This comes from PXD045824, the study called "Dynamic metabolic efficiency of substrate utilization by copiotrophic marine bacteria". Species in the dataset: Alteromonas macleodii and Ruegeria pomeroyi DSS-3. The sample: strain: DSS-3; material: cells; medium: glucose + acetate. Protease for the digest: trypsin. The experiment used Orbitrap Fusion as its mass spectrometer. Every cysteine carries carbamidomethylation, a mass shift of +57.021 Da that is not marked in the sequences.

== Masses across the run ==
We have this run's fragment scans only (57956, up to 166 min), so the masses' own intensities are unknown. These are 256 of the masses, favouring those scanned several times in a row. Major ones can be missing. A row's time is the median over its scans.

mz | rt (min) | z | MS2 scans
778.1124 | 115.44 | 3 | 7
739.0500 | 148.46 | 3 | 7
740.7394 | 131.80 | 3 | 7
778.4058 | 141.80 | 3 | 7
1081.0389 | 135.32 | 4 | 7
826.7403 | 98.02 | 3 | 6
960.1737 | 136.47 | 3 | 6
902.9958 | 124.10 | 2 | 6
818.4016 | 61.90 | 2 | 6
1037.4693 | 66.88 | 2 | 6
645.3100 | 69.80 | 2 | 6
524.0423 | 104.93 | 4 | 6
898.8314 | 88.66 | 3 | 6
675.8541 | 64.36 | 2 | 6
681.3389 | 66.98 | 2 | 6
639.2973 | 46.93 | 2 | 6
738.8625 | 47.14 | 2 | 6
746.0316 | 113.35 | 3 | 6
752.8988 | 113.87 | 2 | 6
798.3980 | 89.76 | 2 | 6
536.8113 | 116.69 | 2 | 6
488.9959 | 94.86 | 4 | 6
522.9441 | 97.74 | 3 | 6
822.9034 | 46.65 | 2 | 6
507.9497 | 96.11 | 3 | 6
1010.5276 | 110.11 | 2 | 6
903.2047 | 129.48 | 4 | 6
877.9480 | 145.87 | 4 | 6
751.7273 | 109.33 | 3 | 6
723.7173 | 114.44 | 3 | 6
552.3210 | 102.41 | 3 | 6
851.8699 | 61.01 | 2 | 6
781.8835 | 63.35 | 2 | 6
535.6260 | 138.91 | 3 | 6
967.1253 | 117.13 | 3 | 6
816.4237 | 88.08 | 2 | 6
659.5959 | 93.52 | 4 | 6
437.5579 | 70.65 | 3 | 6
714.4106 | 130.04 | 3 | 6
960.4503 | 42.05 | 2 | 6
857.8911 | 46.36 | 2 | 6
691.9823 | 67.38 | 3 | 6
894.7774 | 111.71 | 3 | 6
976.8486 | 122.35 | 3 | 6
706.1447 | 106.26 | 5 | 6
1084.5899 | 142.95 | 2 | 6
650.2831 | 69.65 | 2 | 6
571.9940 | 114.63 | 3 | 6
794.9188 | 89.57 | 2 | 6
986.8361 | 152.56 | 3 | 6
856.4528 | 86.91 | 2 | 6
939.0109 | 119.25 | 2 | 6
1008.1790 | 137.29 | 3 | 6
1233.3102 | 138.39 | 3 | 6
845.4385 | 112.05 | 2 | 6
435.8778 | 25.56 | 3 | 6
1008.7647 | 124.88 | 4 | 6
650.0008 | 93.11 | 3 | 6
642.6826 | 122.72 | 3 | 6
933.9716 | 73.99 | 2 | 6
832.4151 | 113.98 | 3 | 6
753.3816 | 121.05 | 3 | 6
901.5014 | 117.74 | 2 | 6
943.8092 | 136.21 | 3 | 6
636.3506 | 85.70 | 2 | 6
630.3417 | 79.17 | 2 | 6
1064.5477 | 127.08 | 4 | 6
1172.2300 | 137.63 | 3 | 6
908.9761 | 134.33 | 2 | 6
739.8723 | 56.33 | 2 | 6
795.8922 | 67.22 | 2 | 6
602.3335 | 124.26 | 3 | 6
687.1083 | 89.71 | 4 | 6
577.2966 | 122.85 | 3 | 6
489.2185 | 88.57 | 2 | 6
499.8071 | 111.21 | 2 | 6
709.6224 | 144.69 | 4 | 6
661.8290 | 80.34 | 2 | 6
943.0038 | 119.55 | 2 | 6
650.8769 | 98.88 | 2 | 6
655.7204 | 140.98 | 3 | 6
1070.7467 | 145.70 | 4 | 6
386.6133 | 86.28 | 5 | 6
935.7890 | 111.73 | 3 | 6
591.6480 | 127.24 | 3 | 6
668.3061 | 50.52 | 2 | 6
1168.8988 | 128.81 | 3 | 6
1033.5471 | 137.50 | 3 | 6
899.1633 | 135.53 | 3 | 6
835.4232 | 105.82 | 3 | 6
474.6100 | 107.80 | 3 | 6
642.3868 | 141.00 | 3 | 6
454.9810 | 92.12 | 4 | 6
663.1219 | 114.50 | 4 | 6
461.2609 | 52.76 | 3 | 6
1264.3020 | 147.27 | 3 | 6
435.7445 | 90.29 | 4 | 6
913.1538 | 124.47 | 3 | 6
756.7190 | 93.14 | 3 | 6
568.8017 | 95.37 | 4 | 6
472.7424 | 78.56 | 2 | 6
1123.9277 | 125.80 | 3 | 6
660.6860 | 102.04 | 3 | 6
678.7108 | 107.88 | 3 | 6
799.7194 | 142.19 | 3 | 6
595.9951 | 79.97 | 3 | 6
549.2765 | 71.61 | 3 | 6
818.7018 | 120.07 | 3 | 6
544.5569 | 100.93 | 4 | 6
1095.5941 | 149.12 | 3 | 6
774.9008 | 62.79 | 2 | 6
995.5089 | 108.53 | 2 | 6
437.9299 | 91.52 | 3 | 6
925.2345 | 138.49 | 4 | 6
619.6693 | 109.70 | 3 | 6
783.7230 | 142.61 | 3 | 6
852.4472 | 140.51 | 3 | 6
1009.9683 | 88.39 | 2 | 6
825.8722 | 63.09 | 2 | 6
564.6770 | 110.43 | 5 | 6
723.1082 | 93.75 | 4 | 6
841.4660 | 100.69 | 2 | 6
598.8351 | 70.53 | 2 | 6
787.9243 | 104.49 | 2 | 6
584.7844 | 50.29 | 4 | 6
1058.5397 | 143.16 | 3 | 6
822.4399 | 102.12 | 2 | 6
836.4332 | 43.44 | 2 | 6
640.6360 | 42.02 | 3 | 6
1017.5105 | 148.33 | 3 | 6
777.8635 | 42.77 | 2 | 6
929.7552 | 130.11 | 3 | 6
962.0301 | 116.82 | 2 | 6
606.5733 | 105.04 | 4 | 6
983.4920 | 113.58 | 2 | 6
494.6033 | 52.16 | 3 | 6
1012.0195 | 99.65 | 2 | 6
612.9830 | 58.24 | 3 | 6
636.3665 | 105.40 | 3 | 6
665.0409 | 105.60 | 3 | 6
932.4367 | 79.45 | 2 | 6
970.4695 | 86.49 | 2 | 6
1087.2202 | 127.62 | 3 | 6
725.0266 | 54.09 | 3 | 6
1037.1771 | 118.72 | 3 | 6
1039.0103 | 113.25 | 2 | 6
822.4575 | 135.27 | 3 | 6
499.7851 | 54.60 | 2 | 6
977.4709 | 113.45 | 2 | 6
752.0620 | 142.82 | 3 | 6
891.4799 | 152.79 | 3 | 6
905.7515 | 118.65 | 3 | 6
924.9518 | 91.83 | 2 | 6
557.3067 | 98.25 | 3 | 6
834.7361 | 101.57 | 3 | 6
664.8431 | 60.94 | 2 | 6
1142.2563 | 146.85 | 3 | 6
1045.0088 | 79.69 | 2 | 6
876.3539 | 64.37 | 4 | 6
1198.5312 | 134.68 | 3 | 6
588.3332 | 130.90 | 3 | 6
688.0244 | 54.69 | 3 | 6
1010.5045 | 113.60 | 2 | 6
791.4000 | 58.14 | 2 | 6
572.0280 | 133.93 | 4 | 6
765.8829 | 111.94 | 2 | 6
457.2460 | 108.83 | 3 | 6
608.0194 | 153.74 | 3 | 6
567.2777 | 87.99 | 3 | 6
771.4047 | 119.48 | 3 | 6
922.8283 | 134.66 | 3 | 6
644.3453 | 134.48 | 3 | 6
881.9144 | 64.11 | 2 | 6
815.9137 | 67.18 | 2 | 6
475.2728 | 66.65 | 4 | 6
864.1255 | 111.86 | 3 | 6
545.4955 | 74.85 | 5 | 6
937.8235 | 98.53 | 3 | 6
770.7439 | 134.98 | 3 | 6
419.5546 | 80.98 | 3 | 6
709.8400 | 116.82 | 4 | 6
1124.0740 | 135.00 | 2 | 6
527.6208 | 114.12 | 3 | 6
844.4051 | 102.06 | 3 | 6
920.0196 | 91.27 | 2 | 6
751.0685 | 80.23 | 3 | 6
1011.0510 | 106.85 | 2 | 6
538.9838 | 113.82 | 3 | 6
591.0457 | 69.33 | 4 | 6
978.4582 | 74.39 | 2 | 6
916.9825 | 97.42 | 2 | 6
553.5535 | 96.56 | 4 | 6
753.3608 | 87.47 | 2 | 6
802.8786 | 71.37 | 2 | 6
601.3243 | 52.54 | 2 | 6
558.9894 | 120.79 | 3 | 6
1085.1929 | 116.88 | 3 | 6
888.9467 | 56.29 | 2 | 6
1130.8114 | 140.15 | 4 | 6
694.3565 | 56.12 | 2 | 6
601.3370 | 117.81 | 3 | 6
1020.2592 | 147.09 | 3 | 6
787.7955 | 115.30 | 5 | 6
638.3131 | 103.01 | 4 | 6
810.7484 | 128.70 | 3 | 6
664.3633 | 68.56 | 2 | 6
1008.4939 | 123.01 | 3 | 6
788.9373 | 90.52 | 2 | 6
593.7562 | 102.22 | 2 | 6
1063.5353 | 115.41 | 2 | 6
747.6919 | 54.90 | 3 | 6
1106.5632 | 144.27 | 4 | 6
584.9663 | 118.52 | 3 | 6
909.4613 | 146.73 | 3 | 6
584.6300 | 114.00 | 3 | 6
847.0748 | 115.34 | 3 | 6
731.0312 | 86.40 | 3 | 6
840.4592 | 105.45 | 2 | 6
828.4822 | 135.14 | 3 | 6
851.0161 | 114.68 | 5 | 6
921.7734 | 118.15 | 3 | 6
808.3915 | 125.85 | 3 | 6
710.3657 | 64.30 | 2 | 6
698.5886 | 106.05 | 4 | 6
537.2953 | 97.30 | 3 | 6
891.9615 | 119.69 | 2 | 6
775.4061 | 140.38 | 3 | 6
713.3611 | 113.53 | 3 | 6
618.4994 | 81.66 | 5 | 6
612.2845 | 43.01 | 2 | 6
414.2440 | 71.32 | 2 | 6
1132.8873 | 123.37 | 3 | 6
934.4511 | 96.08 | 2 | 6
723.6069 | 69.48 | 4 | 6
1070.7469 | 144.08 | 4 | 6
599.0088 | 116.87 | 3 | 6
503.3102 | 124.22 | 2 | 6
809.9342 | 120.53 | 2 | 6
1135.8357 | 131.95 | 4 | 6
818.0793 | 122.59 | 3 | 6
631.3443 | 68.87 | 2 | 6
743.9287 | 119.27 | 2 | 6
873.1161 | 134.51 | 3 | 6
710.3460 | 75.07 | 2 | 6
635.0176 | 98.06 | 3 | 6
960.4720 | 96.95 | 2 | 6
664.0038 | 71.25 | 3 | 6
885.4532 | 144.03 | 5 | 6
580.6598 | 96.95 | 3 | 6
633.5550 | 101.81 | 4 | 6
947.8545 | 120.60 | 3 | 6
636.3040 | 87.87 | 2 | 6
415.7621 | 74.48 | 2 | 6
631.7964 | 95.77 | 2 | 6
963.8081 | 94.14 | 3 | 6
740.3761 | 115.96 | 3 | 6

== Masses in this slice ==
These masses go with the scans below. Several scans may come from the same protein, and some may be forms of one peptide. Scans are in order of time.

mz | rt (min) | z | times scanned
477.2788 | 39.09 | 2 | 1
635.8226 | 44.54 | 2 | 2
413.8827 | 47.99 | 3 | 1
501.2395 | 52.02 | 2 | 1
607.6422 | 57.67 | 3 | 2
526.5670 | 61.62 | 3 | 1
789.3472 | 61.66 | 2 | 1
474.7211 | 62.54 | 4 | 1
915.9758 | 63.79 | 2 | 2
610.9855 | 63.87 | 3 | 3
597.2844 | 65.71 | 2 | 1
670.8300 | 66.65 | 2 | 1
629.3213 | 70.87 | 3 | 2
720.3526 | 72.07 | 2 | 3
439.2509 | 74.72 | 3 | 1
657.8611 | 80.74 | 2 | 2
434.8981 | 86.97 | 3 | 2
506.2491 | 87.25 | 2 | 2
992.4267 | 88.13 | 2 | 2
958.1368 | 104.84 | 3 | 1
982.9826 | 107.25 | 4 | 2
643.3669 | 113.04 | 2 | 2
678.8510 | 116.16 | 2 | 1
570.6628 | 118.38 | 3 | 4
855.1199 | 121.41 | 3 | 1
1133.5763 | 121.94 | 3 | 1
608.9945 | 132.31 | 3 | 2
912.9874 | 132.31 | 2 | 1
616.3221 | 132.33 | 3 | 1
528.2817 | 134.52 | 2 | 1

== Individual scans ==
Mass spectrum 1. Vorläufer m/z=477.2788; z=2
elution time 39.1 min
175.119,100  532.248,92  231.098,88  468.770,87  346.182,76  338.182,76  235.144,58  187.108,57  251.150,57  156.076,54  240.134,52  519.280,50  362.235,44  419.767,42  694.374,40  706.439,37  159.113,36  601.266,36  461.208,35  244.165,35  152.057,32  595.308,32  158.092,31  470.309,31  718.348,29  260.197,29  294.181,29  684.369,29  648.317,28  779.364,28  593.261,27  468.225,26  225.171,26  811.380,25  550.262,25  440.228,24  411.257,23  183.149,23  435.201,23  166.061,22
Peptide candidates:
#1 RLLSPRPD, 90%
Explained peaks:
  231.098 y2
  362.235 b6++
  468.770 p-NH3++
  470.309 b4
  684.369 y6
  706.439 b6-NH3
Likely interfering peptide: IHADSSVSVADNGR, charge 3, m/z 476.57; its peaks: y1 175.119, b2 251.150, y3 346.182, y4 461.208, y5 532.248, y7 718.348

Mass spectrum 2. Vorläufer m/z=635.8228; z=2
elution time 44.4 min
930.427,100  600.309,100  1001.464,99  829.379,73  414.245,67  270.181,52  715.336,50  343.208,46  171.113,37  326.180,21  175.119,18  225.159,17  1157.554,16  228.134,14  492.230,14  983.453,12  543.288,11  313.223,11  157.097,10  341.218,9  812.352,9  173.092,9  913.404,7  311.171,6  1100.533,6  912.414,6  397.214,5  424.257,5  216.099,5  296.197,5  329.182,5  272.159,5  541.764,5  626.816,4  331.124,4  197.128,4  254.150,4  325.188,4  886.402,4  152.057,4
Peptide candidates:
#1 LGVATNDGEAPAR, 99%
Explained peaks:
  157.097 internal GV
  171.113 b2
  173.092 internal AT
  175.119 y1
  216.099 internal TN
  228.134 internal GVA
  254.150 internal VAT-H2O
  270.181 b3
  272.159 internal VAT
  313.223 a4
  326.180 y3-NH3
  329.182 internal GVAT
  331.124 internal TND
  341.218 b4
  343.208 y3
  397.214 y4-NH3
  414.245 y4
  424.257 b5-H2O
  492.230 y10-H2O++
  541.764 y11-H2O++
  543.288 y5
  600.309 y6
  626.816 p-H2O++
  715.336 y7
  812.352 y8-NH3
  829.379 y8
  912.414 y9-H2O
  913.404 y9-NH3
  930.427 y9
  983.453 y10-H2O
  1001.464 y10
  1100.533 y11
  1157.554 y12

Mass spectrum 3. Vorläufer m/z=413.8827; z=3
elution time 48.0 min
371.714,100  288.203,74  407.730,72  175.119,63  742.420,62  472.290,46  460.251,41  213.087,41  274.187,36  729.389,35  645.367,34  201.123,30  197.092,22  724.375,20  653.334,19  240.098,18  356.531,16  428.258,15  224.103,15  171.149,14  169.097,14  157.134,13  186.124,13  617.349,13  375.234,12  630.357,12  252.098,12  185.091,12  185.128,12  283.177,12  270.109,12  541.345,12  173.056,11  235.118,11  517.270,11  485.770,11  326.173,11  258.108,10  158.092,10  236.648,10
Peptide candidates:
#1 DGPDLPGKGEVR, 99%
Explained peaks:
  158.092 y1-NH3
  173.056 b2
  175.119 y1
  185.091 internal PD-CO
  186.124 internal GK
  213.087 internal PD
  252.098 b3-H2O
  270.109 b3
  274.187 y2
  283.177 internal PGK
  326.173 internal PDL
  356.531 y10+++
  371.714 y7++
  428.258 y8++
  460.251 y4
  485.770 y9++
  645.367 y6
  742.420 y7

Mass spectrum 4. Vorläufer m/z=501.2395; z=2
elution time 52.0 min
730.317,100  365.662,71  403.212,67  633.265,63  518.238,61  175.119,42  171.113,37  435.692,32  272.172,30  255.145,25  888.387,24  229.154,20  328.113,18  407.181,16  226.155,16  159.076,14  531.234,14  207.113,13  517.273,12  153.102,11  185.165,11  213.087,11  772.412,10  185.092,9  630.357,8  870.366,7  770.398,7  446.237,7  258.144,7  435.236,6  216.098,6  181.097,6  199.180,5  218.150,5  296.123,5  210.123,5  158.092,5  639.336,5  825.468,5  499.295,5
Peptide candidates:
#1 LGTPDDMPR, 99%
Explained peaks:
  153.102 b2-H2O
  158.092 y1-NH3
  159.076 internal GT
  171.113 b2
  175.119 y1
  185.092 internal PD-CO
  213.087 internal PD
  255.145 y2-NH3
  272.172 y2
  328.113 internal PDD
  365.662 y6++
  403.212 y3
  407.181 y7-H2O++
  435.692 y8-H2O++
  518.238 y4
  633.265 y5
  888.387 y8

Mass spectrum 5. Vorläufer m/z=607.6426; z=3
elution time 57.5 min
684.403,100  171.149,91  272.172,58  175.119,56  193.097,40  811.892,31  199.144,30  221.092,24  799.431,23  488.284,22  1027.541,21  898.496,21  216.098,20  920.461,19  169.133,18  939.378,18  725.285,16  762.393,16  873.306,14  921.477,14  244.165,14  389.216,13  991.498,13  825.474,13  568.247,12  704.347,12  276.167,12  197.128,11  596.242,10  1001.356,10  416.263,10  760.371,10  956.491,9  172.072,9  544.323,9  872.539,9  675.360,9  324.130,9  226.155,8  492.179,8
Peptide candidates:
#1 VVSQADGHEVDPVVVDR, 99%
Explained peaks:
  169.133 internal PV-CO
  171.149 a2
  175.119 y1
  197.128 internal PV
  199.144 b2
  216.098 internal SQ
  324.130 internal GHE
  389.216 y3
  488.284 y4
  684.403 y6
  704.347 y13++
  799.431 y7
  811.892 y15++
  898.496 y8
  1027.541 y9
Likely interfering peptide: GYAGTSMQGIAR, charge 2, m/z 606.30; its peaks: b2 221.092, y4 416.263, y5 544.323, y6 675.360, y7 762.393, y9 920.461, y10 991.498

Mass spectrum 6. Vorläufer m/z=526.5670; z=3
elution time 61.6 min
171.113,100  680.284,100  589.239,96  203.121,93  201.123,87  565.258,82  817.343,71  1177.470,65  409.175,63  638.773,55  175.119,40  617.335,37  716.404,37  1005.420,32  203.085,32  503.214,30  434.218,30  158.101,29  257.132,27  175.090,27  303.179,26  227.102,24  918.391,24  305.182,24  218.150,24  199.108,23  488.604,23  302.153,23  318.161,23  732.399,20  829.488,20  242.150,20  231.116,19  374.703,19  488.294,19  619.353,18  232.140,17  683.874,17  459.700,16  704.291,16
Peptide candidates:
#1 VAMVGDSTHDMMAGR, 99%
Explained peaks:
  171.113 b2
  175.090 internal AM-CO
  175.119 y1
  203.085 internal AM
  203.121 internal MV-CO
  231.116 internal MV
  232.140 y2
  302.153 b3
  303.179 y3
  409.175 y7++
  434.218 y4
  459.700 y8++
  503.214 y9++
  565.258 y5
  589.239 y11++
  638.773 y12++
  680.284 y6
  704.291 y13++
  817.343 y7
  918.391 y8
  1005.420 y9
  1177.470 y11

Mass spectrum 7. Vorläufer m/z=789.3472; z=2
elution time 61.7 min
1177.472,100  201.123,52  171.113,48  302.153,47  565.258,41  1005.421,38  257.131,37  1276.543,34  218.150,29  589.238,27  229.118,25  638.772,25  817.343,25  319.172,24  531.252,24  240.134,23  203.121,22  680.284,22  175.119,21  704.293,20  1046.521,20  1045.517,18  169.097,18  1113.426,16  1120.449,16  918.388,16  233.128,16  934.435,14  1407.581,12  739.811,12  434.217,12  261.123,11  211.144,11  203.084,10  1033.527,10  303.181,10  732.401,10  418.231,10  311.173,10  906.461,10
Same neutral mass as scan 6, at another charge and at about the same time. Recurring here: that scan's y6, y7, y8, y9, y11, y11++, y12++ and y13++.
Peptide candidates:
#1 VAMVGDSTHDMMAGR, 99%
Explained peaks:
  171.113 b2
  175.119 y1
  203.084 internal AM
  302.153 b3
  434.217 y4
  565.258 y5
  589.238 y11++
  638.772 y12++
  680.284 y6
  704.293 y13++
  739.811 y14++
  817.343 y7
  918.388 y8
  1005.421 y9
  1120.449 y10
  1177.472 y11
  1276.543 y12
  1407.581 y13

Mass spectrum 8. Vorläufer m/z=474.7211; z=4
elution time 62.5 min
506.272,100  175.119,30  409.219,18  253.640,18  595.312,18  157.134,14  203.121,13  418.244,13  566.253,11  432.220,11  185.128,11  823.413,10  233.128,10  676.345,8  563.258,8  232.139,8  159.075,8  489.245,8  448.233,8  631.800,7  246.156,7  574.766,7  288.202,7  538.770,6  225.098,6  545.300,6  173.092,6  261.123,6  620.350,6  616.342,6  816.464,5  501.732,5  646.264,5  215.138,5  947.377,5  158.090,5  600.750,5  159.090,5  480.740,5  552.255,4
Peptide candidates:
#1 IADGAHHGWGECVPYAR, 99%
Explained peaks:
  157.134 a2
  158.090 y1-NH3
  159.090 imm W
  175.119 y1
  185.128 b2
  233.128 internal PY-CO
  246.156 y2
  253.640 y4++
  261.123 internal PY
  409.219 y3
  489.245 y4-NH3
  501.732 b10++
  506.272 y4
  566.253 b11++
  646.264 b12++
Likely interfering peptide: SASQSHFIDLCR, charge 3, m/z 474.23; its peaks: b2 159.075, y3 448.233, y4 563.258, y5 676.345, y6 823.413

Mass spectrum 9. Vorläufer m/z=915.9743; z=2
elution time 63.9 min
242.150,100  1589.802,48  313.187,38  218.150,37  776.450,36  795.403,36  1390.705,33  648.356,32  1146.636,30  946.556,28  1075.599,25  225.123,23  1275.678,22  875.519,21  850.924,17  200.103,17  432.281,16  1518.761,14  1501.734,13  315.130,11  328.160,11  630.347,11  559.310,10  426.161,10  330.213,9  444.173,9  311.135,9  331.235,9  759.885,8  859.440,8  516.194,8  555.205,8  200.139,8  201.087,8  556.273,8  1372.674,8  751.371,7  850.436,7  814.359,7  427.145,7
Peptide candidates:
#1 IQAQDEAEAVKSETIAK, 99%
Explained peaks:
  200.103 internal QA
  200.139 y2-H2O
  201.087 internal EA
  218.150 y2
  225.123 b2-NH3
  242.150 b2
  313.187 b3
  315.130 internal AQD
  328.160 internal QAQ
  331.235 y3
  432.281 y4
  444.173 internal AQDE
  556.273 b5
  630.347 y6-H2O
  648.356 y6
  751.371 y14-NH3++
  759.885 y14++
  776.450 y7
  795.403 y15++
  850.924 y16-NH3++
  859.440 y16++
  875.519 y8
  946.556 y9
  1075.599 y10
  1146.636 y11
  1275.678 y12
  1390.705 y13
  1501.734 y14-NH3
  1518.761 y14
  1589.802 y15

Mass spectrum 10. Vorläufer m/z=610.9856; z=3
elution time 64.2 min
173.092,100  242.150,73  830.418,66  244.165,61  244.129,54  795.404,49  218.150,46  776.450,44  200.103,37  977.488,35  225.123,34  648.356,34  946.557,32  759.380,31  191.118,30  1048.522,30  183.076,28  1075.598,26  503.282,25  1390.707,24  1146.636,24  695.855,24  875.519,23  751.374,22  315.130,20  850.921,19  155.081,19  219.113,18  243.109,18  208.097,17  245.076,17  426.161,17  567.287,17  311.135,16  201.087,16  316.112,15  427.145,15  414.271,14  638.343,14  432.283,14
The same neutral mass as scan 9, at another charge and at about the same time. The peaks in common include that scan's y6, y7, y8, y9, y10, y11, y13 and y15++.
Peptide candidates:
#1 IQAQDEAEAVKSETIAK, 99%
Explained peaks:
  173.092 internal EA-CO
  183.076 internal EA-H2O
  200.103 internal QA
  201.087 internal EA
  218.150 y2
  225.123 b2-NH3
  242.150 b2
  245.076 internal DE
  315.130 internal AQD
  316.112 internal DEA
  414.271 y4-H2O
  432.283 y4
  638.343 y12++
  648.356 y6
  695.855 y13++
  751.374 y14-NH3++
  776.450 y7
  795.404 y15++
  850.921 y16-NH3++
  875.519 y8
  946.557 y9
  1075.598 y10
  1146.636 y11
  1390.707 y13

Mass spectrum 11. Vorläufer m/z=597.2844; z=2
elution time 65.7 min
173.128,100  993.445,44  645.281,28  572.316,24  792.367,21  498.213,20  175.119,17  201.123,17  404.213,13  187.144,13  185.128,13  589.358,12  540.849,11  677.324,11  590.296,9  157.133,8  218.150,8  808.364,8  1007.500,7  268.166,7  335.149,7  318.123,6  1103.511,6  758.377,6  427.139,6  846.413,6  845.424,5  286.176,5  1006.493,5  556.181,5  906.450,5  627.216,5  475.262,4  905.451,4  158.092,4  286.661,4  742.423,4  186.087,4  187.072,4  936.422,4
Peptide candidates:
#1 TVGGAMSWGEAK, 99%
Explained peaks:
  173.128 a2
  186.087 internal GGA
  187.072 internal GE
  201.123 b2
  218.150 y2
  404.213 y4
  590.296 y5
  677.324 y6
  808.364 y7
  936.422 y9
  993.445 y10
Likely interfering peptide: IATIGENMSVR, charge 2, m/z 595.81; its peaks: y1 175.119, b2 185.128, b3 286.176, y7 792.367, y8 905.451, y9 1006.493

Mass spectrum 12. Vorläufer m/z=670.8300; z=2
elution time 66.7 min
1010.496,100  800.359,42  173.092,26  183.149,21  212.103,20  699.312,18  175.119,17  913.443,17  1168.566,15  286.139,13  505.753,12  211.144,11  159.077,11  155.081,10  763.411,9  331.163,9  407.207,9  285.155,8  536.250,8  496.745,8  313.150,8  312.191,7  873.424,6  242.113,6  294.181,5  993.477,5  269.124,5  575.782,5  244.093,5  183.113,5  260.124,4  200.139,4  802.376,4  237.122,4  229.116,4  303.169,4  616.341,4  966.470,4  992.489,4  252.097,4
Peptide candidates:
#1 ATGTPLTYETMR, 99%
Explained peaks:
  155.081 b2-H2O
  159.077 internal TG
  173.092 b2
  175.119 y1
  183.149 internal PL-CO
  211.144 internal PL
  212.103 b3-H2O
  242.113 internal TGT-H2O
  260.124 internal TGT
  294.181 internal TPL-H2O
  312.191 internal TPL
  313.150 b4-H2O
  331.163 b4
  407.207 y3
  496.745 y8-H2O++
  505.753 y8++
  536.250 y4
  575.782 y10-H2O++
  699.312 y5
  800.359 y6
  913.443 y7
  992.489 y8-H2O
  993.477 y8-NH3
  1010.496 y8
  1168.566 y10

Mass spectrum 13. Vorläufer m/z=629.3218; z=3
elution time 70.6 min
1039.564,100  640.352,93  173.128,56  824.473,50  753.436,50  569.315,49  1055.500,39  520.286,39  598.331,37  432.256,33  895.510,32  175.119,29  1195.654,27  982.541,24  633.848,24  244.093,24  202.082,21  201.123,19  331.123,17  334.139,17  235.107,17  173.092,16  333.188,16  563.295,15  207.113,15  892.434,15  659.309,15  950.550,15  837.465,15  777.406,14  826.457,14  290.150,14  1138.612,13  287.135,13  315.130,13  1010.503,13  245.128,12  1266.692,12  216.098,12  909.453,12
Peptide candidates:
#1 AAFSNEAGVGSAAIAHSAVR, 99%
Explained peaks:
  175.119 y1
  202.082 internal SN
  207.113 internal FS-CO
  216.098 internal GSA
  235.107 internal FS
  244.093 internal NE
  287.135 internal GSAA
  290.150 b3
  315.130 internal NEA
  331.123 internal SNE
  432.256 y4
  520.286 y11++
  569.315 y5
  598.331 y13++
  633.848 y14++
  640.352 y6
  753.436 y7
  824.473 y8
  895.510 y9
  982.541 y10
  1039.564 y11
  1195.654 y13
  1266.692 y14

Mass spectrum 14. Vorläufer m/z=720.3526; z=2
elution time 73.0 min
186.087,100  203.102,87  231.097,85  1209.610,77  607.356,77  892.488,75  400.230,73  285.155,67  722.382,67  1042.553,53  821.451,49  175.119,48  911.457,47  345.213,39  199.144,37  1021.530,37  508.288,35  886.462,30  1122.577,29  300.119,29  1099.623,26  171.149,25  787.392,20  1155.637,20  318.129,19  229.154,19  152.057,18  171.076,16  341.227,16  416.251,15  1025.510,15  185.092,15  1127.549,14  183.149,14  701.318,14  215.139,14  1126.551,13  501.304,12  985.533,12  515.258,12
Peptide candidates:
#1 TESTEAVDVGLYR, 99%
Explained peaks:
  175.119 y1
  203.102 a2
  231.097 b2
  300.119 b3-H2O
  318.129 b3
  508.288 y4
  607.356 y5
  722.382 y6
  821.451 y7
  892.488 y8
  1021.530 y9
  1122.577 y10
  1209.610 y11
Likely interfering peptide: ANVIGVVENQAPTK, charge 2, m/z 720.39; its peaks: b2 186.087, b3 285.155, y3 345.213, y4 416.251, y7 787.392, y8 886.462, y9 985.533, y10 1042.553, y11 1155.637

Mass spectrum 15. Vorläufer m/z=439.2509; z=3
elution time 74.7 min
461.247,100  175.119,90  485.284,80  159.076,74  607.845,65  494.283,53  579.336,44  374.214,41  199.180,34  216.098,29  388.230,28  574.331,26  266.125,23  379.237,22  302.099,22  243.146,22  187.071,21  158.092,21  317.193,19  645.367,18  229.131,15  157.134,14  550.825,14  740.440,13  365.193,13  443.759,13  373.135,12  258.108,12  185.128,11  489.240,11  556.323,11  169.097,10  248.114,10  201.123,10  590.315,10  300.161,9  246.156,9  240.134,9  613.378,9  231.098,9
Peptide candidates:
#1 TGGLTEALELRR, 99%
Explained peaks:
  157.134 internal AL-CO
  158.092 y1-NH3
  159.076 b2
  175.119 y1
  185.128 internal AL
  216.098 b3
  231.098 internal TE
  379.237 y6++
  443.759 y7++
  494.283 y8++
  550.825 y9++
  556.323 y4-NH3
  579.336 y10++
  607.845 y11++
  740.440 y6-NH3
Likely interfering peptide: LIADDAAALSGAAR, charge 3, m/z 438.91; its peaks: y2 246.156, y3 317.193, y4 374.214, y5 461.247, y6 574.331, y7 645.367

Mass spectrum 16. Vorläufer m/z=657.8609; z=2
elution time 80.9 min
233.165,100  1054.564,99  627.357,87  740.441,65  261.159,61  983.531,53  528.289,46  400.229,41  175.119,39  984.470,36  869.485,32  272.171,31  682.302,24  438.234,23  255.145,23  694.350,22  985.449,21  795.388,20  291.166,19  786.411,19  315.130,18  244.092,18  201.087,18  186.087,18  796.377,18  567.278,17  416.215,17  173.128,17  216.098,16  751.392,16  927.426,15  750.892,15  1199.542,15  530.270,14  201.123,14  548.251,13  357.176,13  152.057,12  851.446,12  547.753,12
Peptide candidates:
#1 LFANEIVQGAPR, 99%
Explained peaks:
  175.119 y1
  186.087 internal AN
  216.098 internal NE-CO
  233.165 a2
  244.092 internal NE
  255.145 y2-NH3
  261.159 b2
  272.171 y2
  315.130 internal ANE
  357.176 internal NEI
  400.229 y4
  528.289 y5
  627.357 y6
  740.441 y7
  869.485 y8
  983.531 y9
  1054.564 y10
Likely interfering peptide: ISQGMLDEFGSK, charge 2, m/z 656.32; its peaks: b2 201.123, y3 291.166, y4 438.234, y5 567.278, y6 682.302, y7 795.388

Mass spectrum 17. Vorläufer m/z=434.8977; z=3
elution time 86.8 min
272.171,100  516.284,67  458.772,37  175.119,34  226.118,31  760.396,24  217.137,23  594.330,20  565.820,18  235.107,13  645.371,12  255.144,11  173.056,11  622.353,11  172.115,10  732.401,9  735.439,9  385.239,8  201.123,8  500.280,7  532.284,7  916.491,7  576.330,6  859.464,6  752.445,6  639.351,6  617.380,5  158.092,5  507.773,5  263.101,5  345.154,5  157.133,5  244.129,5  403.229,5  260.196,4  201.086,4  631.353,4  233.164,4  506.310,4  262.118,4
Peptide candidates:
#1 DIPNIFNTVGGR, 30%
Explained peaks:
  158.092 y1-NH3
  175.119 y1
  201.123 a2
  594.330 y11++

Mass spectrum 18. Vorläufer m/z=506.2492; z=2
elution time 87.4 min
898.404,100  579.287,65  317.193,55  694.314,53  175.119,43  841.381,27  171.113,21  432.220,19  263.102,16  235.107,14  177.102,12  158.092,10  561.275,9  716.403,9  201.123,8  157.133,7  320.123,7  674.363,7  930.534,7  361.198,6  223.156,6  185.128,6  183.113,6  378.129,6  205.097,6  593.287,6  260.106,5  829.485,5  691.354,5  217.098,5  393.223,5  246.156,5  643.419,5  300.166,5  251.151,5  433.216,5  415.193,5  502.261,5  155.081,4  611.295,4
Peptide candidates:
#1 IGFDFDAAR, 99%
Explained peaks:
  158.092 y1-NH3
  171.113 b2
  175.119 y1
  177.102 internal GF-CO
  205.097 internal GF
  235.107 internal FD-CO
  246.156 y2
  263.102 internal FD
  317.193 y3
  320.123 internal GFD
  378.129 internal DFD
  415.193 b4-H2O
  432.220 y4
  561.275 y5-H2O
  579.287 y5
  694.314 y6
  841.381 y7
  898.404 y8

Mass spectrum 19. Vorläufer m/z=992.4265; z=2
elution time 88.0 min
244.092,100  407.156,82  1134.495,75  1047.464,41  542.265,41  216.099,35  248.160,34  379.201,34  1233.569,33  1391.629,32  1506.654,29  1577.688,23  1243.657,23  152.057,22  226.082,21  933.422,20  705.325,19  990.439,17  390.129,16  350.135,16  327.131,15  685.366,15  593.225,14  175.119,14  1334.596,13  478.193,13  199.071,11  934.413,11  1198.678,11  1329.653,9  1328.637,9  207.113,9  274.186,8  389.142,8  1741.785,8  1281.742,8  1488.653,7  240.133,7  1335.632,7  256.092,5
Peptide candidates:
#1 NEYADGTVSGGPMYYMTK, 99%
Explained peaks:
  216.099 a2
  226.082 b2-H2O
  244.092 b2
  248.160 y2
  327.131 internal YY
  350.135 internal YAD
  379.201 y3
  389.142 b3-H2O
  390.129 b3-NH3
  407.156 b3
  478.193 b4
  542.265 y4
  593.225 b5
  705.325 y5
  933.422 y7
  990.439 y8
  1047.464 y9
  1134.495 y10
  1233.569 y11
  1334.596 y12
  1391.629 y13
  1488.653 y14-H2O
  1506.654 y14
  1577.688 y15

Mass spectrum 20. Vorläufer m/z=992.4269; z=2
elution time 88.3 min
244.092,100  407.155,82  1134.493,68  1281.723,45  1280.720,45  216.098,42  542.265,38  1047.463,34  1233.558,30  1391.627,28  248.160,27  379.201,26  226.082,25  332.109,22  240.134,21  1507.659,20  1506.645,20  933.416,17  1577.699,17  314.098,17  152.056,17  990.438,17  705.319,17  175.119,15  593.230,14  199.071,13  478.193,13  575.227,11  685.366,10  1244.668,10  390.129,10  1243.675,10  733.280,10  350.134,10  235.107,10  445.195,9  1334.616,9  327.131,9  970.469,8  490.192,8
The same precursor as scan 19 and at about the same time. The peaks in common include that scan's y8, y9, y10, y11, y12, y13, y14 and y15.
Peptide candidates:
#1 NEYADGTVSGGPMYYMTK, 99%
Explained peaks:
  216.098 a2
  226.082 b2-H2O
  235.107 internal YA
  244.092 b2
  248.160 y2
  327.131 internal YY
  350.134 internal YAD
  379.201 y3
  390.129 b3-NH3
  407.155 b3
  478.193 b4
  542.265 y4
  593.230 b5
  705.319 y5
  733.280 b7-H2O
  933.416 y7
  990.438 y8
  1047.463 y9
  1134.493 y10
  1233.558 y11
  1334.616 y12
  1391.627 y13
  1506.645 y14
  1507.659 y14 M+1
  1577.699 y15

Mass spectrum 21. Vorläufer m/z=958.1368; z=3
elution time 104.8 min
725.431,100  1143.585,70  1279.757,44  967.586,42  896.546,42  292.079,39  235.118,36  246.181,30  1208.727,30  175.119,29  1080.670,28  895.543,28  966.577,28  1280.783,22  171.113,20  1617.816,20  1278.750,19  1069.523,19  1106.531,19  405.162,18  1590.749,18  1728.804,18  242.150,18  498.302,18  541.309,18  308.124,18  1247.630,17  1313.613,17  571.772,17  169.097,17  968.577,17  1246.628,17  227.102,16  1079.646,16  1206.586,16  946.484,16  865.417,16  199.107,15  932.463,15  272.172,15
Peptide candidates: no peptide assigned

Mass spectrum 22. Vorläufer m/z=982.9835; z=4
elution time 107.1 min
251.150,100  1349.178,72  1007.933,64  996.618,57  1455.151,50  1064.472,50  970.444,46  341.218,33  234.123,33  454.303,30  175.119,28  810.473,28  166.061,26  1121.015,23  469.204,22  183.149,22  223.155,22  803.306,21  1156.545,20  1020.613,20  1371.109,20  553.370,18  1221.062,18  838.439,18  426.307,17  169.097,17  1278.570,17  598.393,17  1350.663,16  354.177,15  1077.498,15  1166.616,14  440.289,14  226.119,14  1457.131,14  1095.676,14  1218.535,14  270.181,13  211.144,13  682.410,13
Peptide candidates:
#1 LGVALVEQPLPAGQDEALIGMERPVPVCADESCHDR, 90%
Explained peaks:
  169.097 internal PA
  175.119 y1
  183.149 internal PL-CO
  211.144 internal PL
  226.119 internal QP
  270.181 b3
  341.218 b4
  354.177 internal PAGQ
  426.307 a5
  454.303 b5
  469.204 internal PAGQD
  553.370 b6
  682.410 b7
  803.306 y6
  810.473 b8
  970.444 y26+++
  1007.933 y17++
  1020.613 b10
  1064.472 y18++
  1121.015 y19++
  1156.545 y20++
  1221.062 y21++
  1278.570 y22++
  1371.109 y24++
  1455.151 y26++

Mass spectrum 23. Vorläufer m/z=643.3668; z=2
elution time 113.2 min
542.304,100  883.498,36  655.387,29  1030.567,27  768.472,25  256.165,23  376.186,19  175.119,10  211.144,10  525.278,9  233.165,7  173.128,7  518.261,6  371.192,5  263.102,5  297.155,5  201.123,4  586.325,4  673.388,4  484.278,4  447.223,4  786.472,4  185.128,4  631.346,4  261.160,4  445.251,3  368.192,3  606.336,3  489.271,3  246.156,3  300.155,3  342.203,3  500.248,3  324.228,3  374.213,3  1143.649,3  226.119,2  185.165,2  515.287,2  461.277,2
Peptide candidates:
#1 AALFDLLPAGAAR, 99%
Explained peaks:
  175.119 y1
  185.128 internal AL
  211.144 internal LP
  226.119 internal PAG
  233.165 internal LF-CO
  246.156 y2
  256.165 b3
  261.160 internal LF
  263.102 internal FD
  297.155 internal PAGA
  324.228 internal LLP
  342.203 internal DLL
  368.192 internal PAGAA
  374.213 y4
  376.186 internal LFD
  445.251 y5
  447.223 internal ALFD
  489.271 internal LFDL
  500.248 b5-H2O
  518.261 b5
  525.278 y6-NH3
  542.304 y6
  631.346 b6
  655.387 y7
  768.472 y8
  883.498 y9
  1030.567 y10
  1143.649 y11

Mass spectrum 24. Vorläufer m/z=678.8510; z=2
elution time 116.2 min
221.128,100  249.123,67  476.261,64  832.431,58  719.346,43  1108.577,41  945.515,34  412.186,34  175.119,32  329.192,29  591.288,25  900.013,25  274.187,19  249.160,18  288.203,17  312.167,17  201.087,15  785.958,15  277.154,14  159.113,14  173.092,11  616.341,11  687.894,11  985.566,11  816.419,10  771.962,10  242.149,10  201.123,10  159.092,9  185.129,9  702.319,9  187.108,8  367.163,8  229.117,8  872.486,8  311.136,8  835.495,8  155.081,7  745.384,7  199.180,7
Peptide candidates:
#1 TFYLLQDFPGR, 99%
Explained peaks:
  155.081 internal PG
  175.119 y1
  221.128 a2
  242.149 internal LQ
  249.123 b2
  249.160 internal YL-CO
  277.154 internal YL
  311.136 internal FY
  312.167 y3-NH3
  329.192 y3
  412.186 b3
  476.261 y4
  591.288 y5
  702.319 y6-NH3
  719.346 y6
  832.431 y7
  945.515 y8
  1108.577 y9

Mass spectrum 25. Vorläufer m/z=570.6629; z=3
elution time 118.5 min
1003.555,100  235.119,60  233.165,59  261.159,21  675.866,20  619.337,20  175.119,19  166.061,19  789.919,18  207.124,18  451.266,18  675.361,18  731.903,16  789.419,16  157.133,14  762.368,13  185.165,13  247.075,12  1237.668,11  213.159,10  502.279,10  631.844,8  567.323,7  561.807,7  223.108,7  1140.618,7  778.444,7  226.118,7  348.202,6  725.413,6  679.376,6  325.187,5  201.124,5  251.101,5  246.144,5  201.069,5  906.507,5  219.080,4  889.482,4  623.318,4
Peptide candidates:
#1 FLVLPHPQVLDYIR, 99%
Explained peaks:
  175.119 y1
  185.165 internal LV-CO
  207.124 internal PH-CO
  213.159 internal LV
  226.118 internal PQ
  233.165 a2
  235.119 internal PH
  261.159 b2
  325.187 internal PQV
  348.202 internal LPH
  451.266 y3
  502.279 y8++
  561.807 y9-H2O++
  619.337 y10++
  679.376 y5
  725.413 y12++
  778.444 y6
  889.482 y7-NH3
  906.507 y7
  1003.555 y8
  1140.618 y9
  1237.668 y10

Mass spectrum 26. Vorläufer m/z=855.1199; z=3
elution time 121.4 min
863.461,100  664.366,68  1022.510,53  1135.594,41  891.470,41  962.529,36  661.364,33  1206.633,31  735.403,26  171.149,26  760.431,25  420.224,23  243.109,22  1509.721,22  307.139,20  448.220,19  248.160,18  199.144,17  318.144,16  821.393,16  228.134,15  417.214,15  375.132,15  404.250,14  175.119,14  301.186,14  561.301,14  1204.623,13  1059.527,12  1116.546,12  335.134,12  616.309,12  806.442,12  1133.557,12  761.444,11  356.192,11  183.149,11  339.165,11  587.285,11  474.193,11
Peptide candidates:
#1 GGGYLLNTASAAGLLNQVGAAPYGVTK, 90%
Explained peaks:
  228.134 internal LN
  243.109 internal NQ
  248.160 y2
  307.139 a4
  318.144 internal PYG
  335.134 b4
  356.192 internal LNQ
  404.250 y4
  417.214 internal PYGV
  420.224 a5
  448.220 b5
  561.301 b6
  664.366 y6
  735.403 y7
  806.442 y8
  863.461 y9
  962.529 y10
  1133.557 b13
  1204.623 y12
Likely interfering peptide: VVGDMALMMVSQGLTR, charge 2, m/z 854.43; its peaks: y1 175.119, b2 199.144, y6 661.364, y7 760.431, y8 891.470, y9 1022.510, y10 1135.594, y11 1206.633, y14 1509.721

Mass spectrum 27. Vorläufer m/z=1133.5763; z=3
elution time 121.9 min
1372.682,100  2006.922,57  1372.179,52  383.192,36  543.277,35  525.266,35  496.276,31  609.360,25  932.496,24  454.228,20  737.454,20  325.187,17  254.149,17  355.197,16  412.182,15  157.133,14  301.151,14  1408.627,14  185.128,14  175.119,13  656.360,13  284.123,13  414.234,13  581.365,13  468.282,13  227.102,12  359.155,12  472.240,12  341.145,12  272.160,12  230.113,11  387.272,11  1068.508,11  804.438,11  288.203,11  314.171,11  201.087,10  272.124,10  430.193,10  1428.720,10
Peptide candidates:
#1 ALSAAELPEGVILKPVECLSNCDQGCSIVLR, 90%
Explained peaks:
  157.133 a2
  175.119 y1
  185.128 b2
  201.087 internal AE
  227.102 internal PE
  230.113 internal SAA
  254.149 b3-H2O
  272.124 internal AAE
  272.160 b3
  284.123 internal PEG
  288.203 y2
  314.171 internal AEL
  325.187 b4-H2O
  359.155 internal SAAE
  383.192 internal PEGV
  387.272 y3
  414.234 b5
  496.276 internal PEGVI
  525.266 b6-H2O
  543.277 b6
  609.360 internal PEGVIL
  656.360 b7
  804.438 y7
  932.496 y8
  1372.179 y24++
  1372.682 y24++ M+1
  1408.627 y12
  1428.720 y25++
  2006.922 y17

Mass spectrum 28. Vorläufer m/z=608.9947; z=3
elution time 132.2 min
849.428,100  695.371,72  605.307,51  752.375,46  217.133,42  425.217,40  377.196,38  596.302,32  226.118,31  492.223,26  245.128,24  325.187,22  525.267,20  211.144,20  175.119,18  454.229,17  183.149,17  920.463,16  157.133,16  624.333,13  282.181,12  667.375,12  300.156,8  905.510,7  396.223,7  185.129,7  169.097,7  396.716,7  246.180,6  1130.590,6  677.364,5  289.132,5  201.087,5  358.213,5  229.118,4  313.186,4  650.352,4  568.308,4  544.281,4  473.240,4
Peptide candidates:
#1 APQVEAVPLAPFLDAMR, 99%
Explained peaks:
  157.133 internal LA-CO
  169.097 b2
  175.119 y1
  183.149 internal PL-CO
  185.129 internal LA
  201.087 internal EA
  211.144 internal PL
  217.133 internal PF-CO
  226.118 internal PQ
  229.118 internal VE
  245.128 internal PF
  282.181 internal PLA
  289.132 y2-NH3
  300.156 internal VEA
  325.187 internal PQV
  358.213 internal PFL
  377.196 y3
  396.223 b4
  425.217 y7++
  454.229 internal PQVE
  473.240 internal PFLD
  492.223 y4
  525.267 b5
  568.308 a6
  596.302 b6
  605.307 y5
  624.333 internal PQVEAV
  667.375 a7
  677.364 b7-H2O
  695.371 b7
  752.375 y6
  849.428 y7
  905.510 b9
  920.463 y8

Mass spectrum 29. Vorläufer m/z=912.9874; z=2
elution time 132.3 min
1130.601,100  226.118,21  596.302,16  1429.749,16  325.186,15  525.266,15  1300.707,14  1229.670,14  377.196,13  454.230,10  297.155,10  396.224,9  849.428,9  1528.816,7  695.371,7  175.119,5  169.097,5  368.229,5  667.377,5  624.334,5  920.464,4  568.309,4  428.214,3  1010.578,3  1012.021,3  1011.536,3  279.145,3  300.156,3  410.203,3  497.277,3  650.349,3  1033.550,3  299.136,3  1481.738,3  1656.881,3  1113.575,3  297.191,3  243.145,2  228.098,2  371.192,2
The same neutral mass as scan 28, at another charge and at about the same time. The peaks in common include scan 28's b4, b5, b6, b7, y1, y3, y7 and y8.
Peptide candidates:
#1 APQVEAVPLAPFLDAMR, 99%
Explained peaks:
  169.097 b2
  175.119 y1
  226.118 internal PQ
  279.145 b3-H2O
  297.155 b3
  300.156 internal VEA
  325.186 internal PQV
  368.229 a4
  377.196 y3
  396.224 b4
  428.214 internal QVEA
  454.230 internal PQVE
  525.266 b5
  568.309 a6
  596.302 b6
  624.334 internal PQVEAV
  667.377 a7
  695.371 b7
  849.428 y7
  920.464 y8
  1033.550 y9
  1113.575 y10-NH3
  1130.601 y10
  1229.670 y11
  1300.707 y12
  1429.749 y13
  1528.816 y14
  1656.881 y15

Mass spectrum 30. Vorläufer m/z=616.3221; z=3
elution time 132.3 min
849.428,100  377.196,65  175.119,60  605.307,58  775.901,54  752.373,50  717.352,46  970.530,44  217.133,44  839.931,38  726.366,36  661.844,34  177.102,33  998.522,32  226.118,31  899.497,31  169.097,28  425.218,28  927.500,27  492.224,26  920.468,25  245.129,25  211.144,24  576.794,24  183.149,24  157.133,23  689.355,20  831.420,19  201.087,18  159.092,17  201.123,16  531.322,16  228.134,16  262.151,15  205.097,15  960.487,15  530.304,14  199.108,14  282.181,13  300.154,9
Peptide candidates: no peptide assigned

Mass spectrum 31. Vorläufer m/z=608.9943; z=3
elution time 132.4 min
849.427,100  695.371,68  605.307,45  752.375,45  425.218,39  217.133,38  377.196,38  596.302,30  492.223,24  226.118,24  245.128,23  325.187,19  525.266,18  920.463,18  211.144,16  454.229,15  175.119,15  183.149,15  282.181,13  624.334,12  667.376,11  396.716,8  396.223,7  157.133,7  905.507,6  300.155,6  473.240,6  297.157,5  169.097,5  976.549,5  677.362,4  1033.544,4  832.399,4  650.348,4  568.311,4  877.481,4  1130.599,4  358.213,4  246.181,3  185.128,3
Same neutral mass as scan 29, in a different charge state and at about the same time. Shared peaks include scan 29's b6, b7, y1, y3, y7, y8, y9 and y10.
Peptide candidates:
#1 APQVEAVPLAPFLDAMR, 99%
Explained peaks:
  157.133 internal LA-CO
  169.097 b2
  175.119 y1
  183.149 internal PL-CO
  185.128 internal LA
  211.144 internal PL
  217.133 internal PF-CO
  226.118 internal PQ
  245.128 internal PF
  282.181 internal PLA
  297.157 b3
  300.155 internal VEA
  325.187 internal PQV
  358.213 internal PFL
  377.196 y3
  396.223 b4
  425.218 y7++
  454.229 internal PQVE
  473.240 internal PFLD
  492.223 y4
  525.266 b5
  568.311 a6
  596.302 b6
  605.307 y5
  624.334 internal PQVEAV
  667.376 a7
  677.362 b7-H2O
  695.371 b7
  752.375 y6
  832.399 y7-NH3
  849.427 y7
  905.507 b9
  920.463 y8
  976.549 b10
  1033.544 y9
  1130.599 y10

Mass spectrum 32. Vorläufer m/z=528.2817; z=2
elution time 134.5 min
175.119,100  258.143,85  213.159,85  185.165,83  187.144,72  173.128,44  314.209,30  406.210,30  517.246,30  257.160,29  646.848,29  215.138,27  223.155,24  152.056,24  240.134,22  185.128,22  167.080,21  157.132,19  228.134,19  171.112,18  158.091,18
Peptide candidates:
#1 GLSDTLFFR, 80%
Explained peaks:
  158.091 y1-NH3
  171.112 b2
  175.119 y1
  240.134 b3-H2O
  258.143 b3

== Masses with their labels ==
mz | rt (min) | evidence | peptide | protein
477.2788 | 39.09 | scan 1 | RLLSPRPD | Transcriptional regulator, TetR family (Q5LSI8)
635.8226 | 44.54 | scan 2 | LGVATNDGEAPAR | phosphoglycolate phosphatase (Q5LPU8)
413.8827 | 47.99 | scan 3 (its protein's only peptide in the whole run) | DGPDLPGKGEVR | Hydantoinase/oxoprolinase family protein (Q5LSS0) (rests on one peptide)
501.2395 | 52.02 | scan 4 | LGTPDDMPR | Dipeptide epimerase (Q5LMF7)
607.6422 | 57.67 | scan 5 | VVSQADGHEVDPVVVDR | Transcriptional regulator, putative (Q5LMB8)
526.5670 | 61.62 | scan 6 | VAMVGDSTHDMMAGR | phosphoglycolate phosphatase (Q5LPU8)
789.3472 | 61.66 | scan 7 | VAMVGDSTHDMMAGR | phosphoglycolate phosphatase (Q5LPU8)
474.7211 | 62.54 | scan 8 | IADGAHHGWGECVPYAR | Dipeptide epimerase (Q5LMF7)
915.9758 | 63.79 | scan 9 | IQAQDEAEAVKSETIAK | secF
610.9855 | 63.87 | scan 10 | IQAQDEAEAVKSETIAK | secF
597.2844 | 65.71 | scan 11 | TVGGAMSWGEAK | N-terminal double-transmembrane domain protein (Q5LWT0)
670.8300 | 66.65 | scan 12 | ATGTPLTYETMR | Transcriptional regulator, putative (Q5LMB8)
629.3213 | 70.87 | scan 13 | AAFSNEAGVGSAAIAHSAVR | Sodium:alanine symporter family protein (Q5LQW3)
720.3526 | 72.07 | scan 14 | TESTEAVDVGLYR | secF
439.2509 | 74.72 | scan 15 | TGGLTEALELRR | Dipeptide epimerase (Q5LMF7)
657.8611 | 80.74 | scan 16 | LFANEIVQGAPR | Transcriptional regulator, TetR family (Q5LSI8)
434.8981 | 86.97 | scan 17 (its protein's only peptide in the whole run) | DIPNIFNTVGGR (only a guess) | Polysaccharide pyruvyl transferase domain-containing protein (A0A126Q1P3), if the peptide is right (rests on one peptide)
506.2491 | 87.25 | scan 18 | IGFDFDAAR | phosphoglycolate phosphatase (Q5LPU8)
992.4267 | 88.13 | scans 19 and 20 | NEYADGTVSGGPMYYMTK | Sodium:alanine symporter family protein (Q5LQW3)
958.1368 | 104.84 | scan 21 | not assigned | -
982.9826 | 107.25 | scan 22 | LGVALVEQPLPAGQDEALIGMERPVPVCADESCHDR | Dipeptide epimerase (Q5LMF7)
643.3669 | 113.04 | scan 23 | AALFDLLPAGAAR | Dipeptide epimerase (Q5LMF7)
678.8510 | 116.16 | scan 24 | TFYLLQDFPGR | N-terminal double-transmembrane domain protein (Q5LWT0)
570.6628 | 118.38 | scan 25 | FLVLPHPQVLDYIR | Oxidoreductase, short chain dehydrogenase/reductase family (Q5LS13)
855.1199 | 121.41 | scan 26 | GGGYLLNTASAAGLLNQVGAAPYGVTK | Oxidoreductase, short chain dehydrogenase/reductase family (Q5LS13)
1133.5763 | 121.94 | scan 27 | ALSAAELPEGVILKPVECLSNCDQGCSIVLR | Metal-binding protein (Q5LPI7)
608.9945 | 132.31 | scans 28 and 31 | APQVEAVPLAPFLDAMR | phosphoglycolate phosphatase (Q5LPU8)
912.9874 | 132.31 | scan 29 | APQVEAVPLAPFLDAMR | phosphoglycolate phosphatase (Q5LPU8)
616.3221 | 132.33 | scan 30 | not assigned | -
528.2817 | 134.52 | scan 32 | GLSDTLFFR (uncertain) | N-terminal double-transmembrane domain protein (Q5LWT0), if the peptide is right

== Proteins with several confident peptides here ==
- Scans 1 and 16: 2 peptides of Transcriptional regulator, TetR family (SPO1780, Q5LSI8). These scans cover residues 109-120 and 198-205 of its 205 residues.
- Scans 2, 6, 7, 18, 28, 29 and 31: 4 peptides of phosphoglycolate phosphatase (SPO2751, Q5LPU8). These scans cover residues 47-55, 97-113, 119-131 and 176-190 of its 229 residues.
- Scans 4, 8, 15, 22 and 23: 5 peptides of Dipeptide epimerase (SPO3606, Q5LMF7). These scans cover residues 33-49, 71-83, 145-153, 189-224 and 244-255 of its 321 residues.
- Scans 5 and 12: 2 peptides of Transcriptional regulator, putative (SPO3645, Q5LMB8). These scans cover residues 114-142 of its 146 residues.
- Scans 9, 10 and 14: 2 peptides of Protein-export membrane protein SecF (secF, Q5LR12). These scans cover residues 55-67 and 99-115 of its 322 residues.
- Scans 11 and 24: 2 peptides of N-terminal double-transmembrane domain protein (SPO0137, Q5LWT0). These scans cover residues 421-432 and 809-819 of its 920 residues. Scan 32 may belong here too.
- Scans 13, 19 and 20: 2 peptides of Sodium:alanine symporter family protein (SPO2370, Q5LQW3). These scans cover residues 175-192 and 326-345 of its 528 residues.
- Scans 25 and 26: 2 peptides of Oxidoreductase, short chain dehydrogenase/reductase family (SPO1957, Q5LS13). These scans cover residues 127-153 and 219-232 of its 256 residues.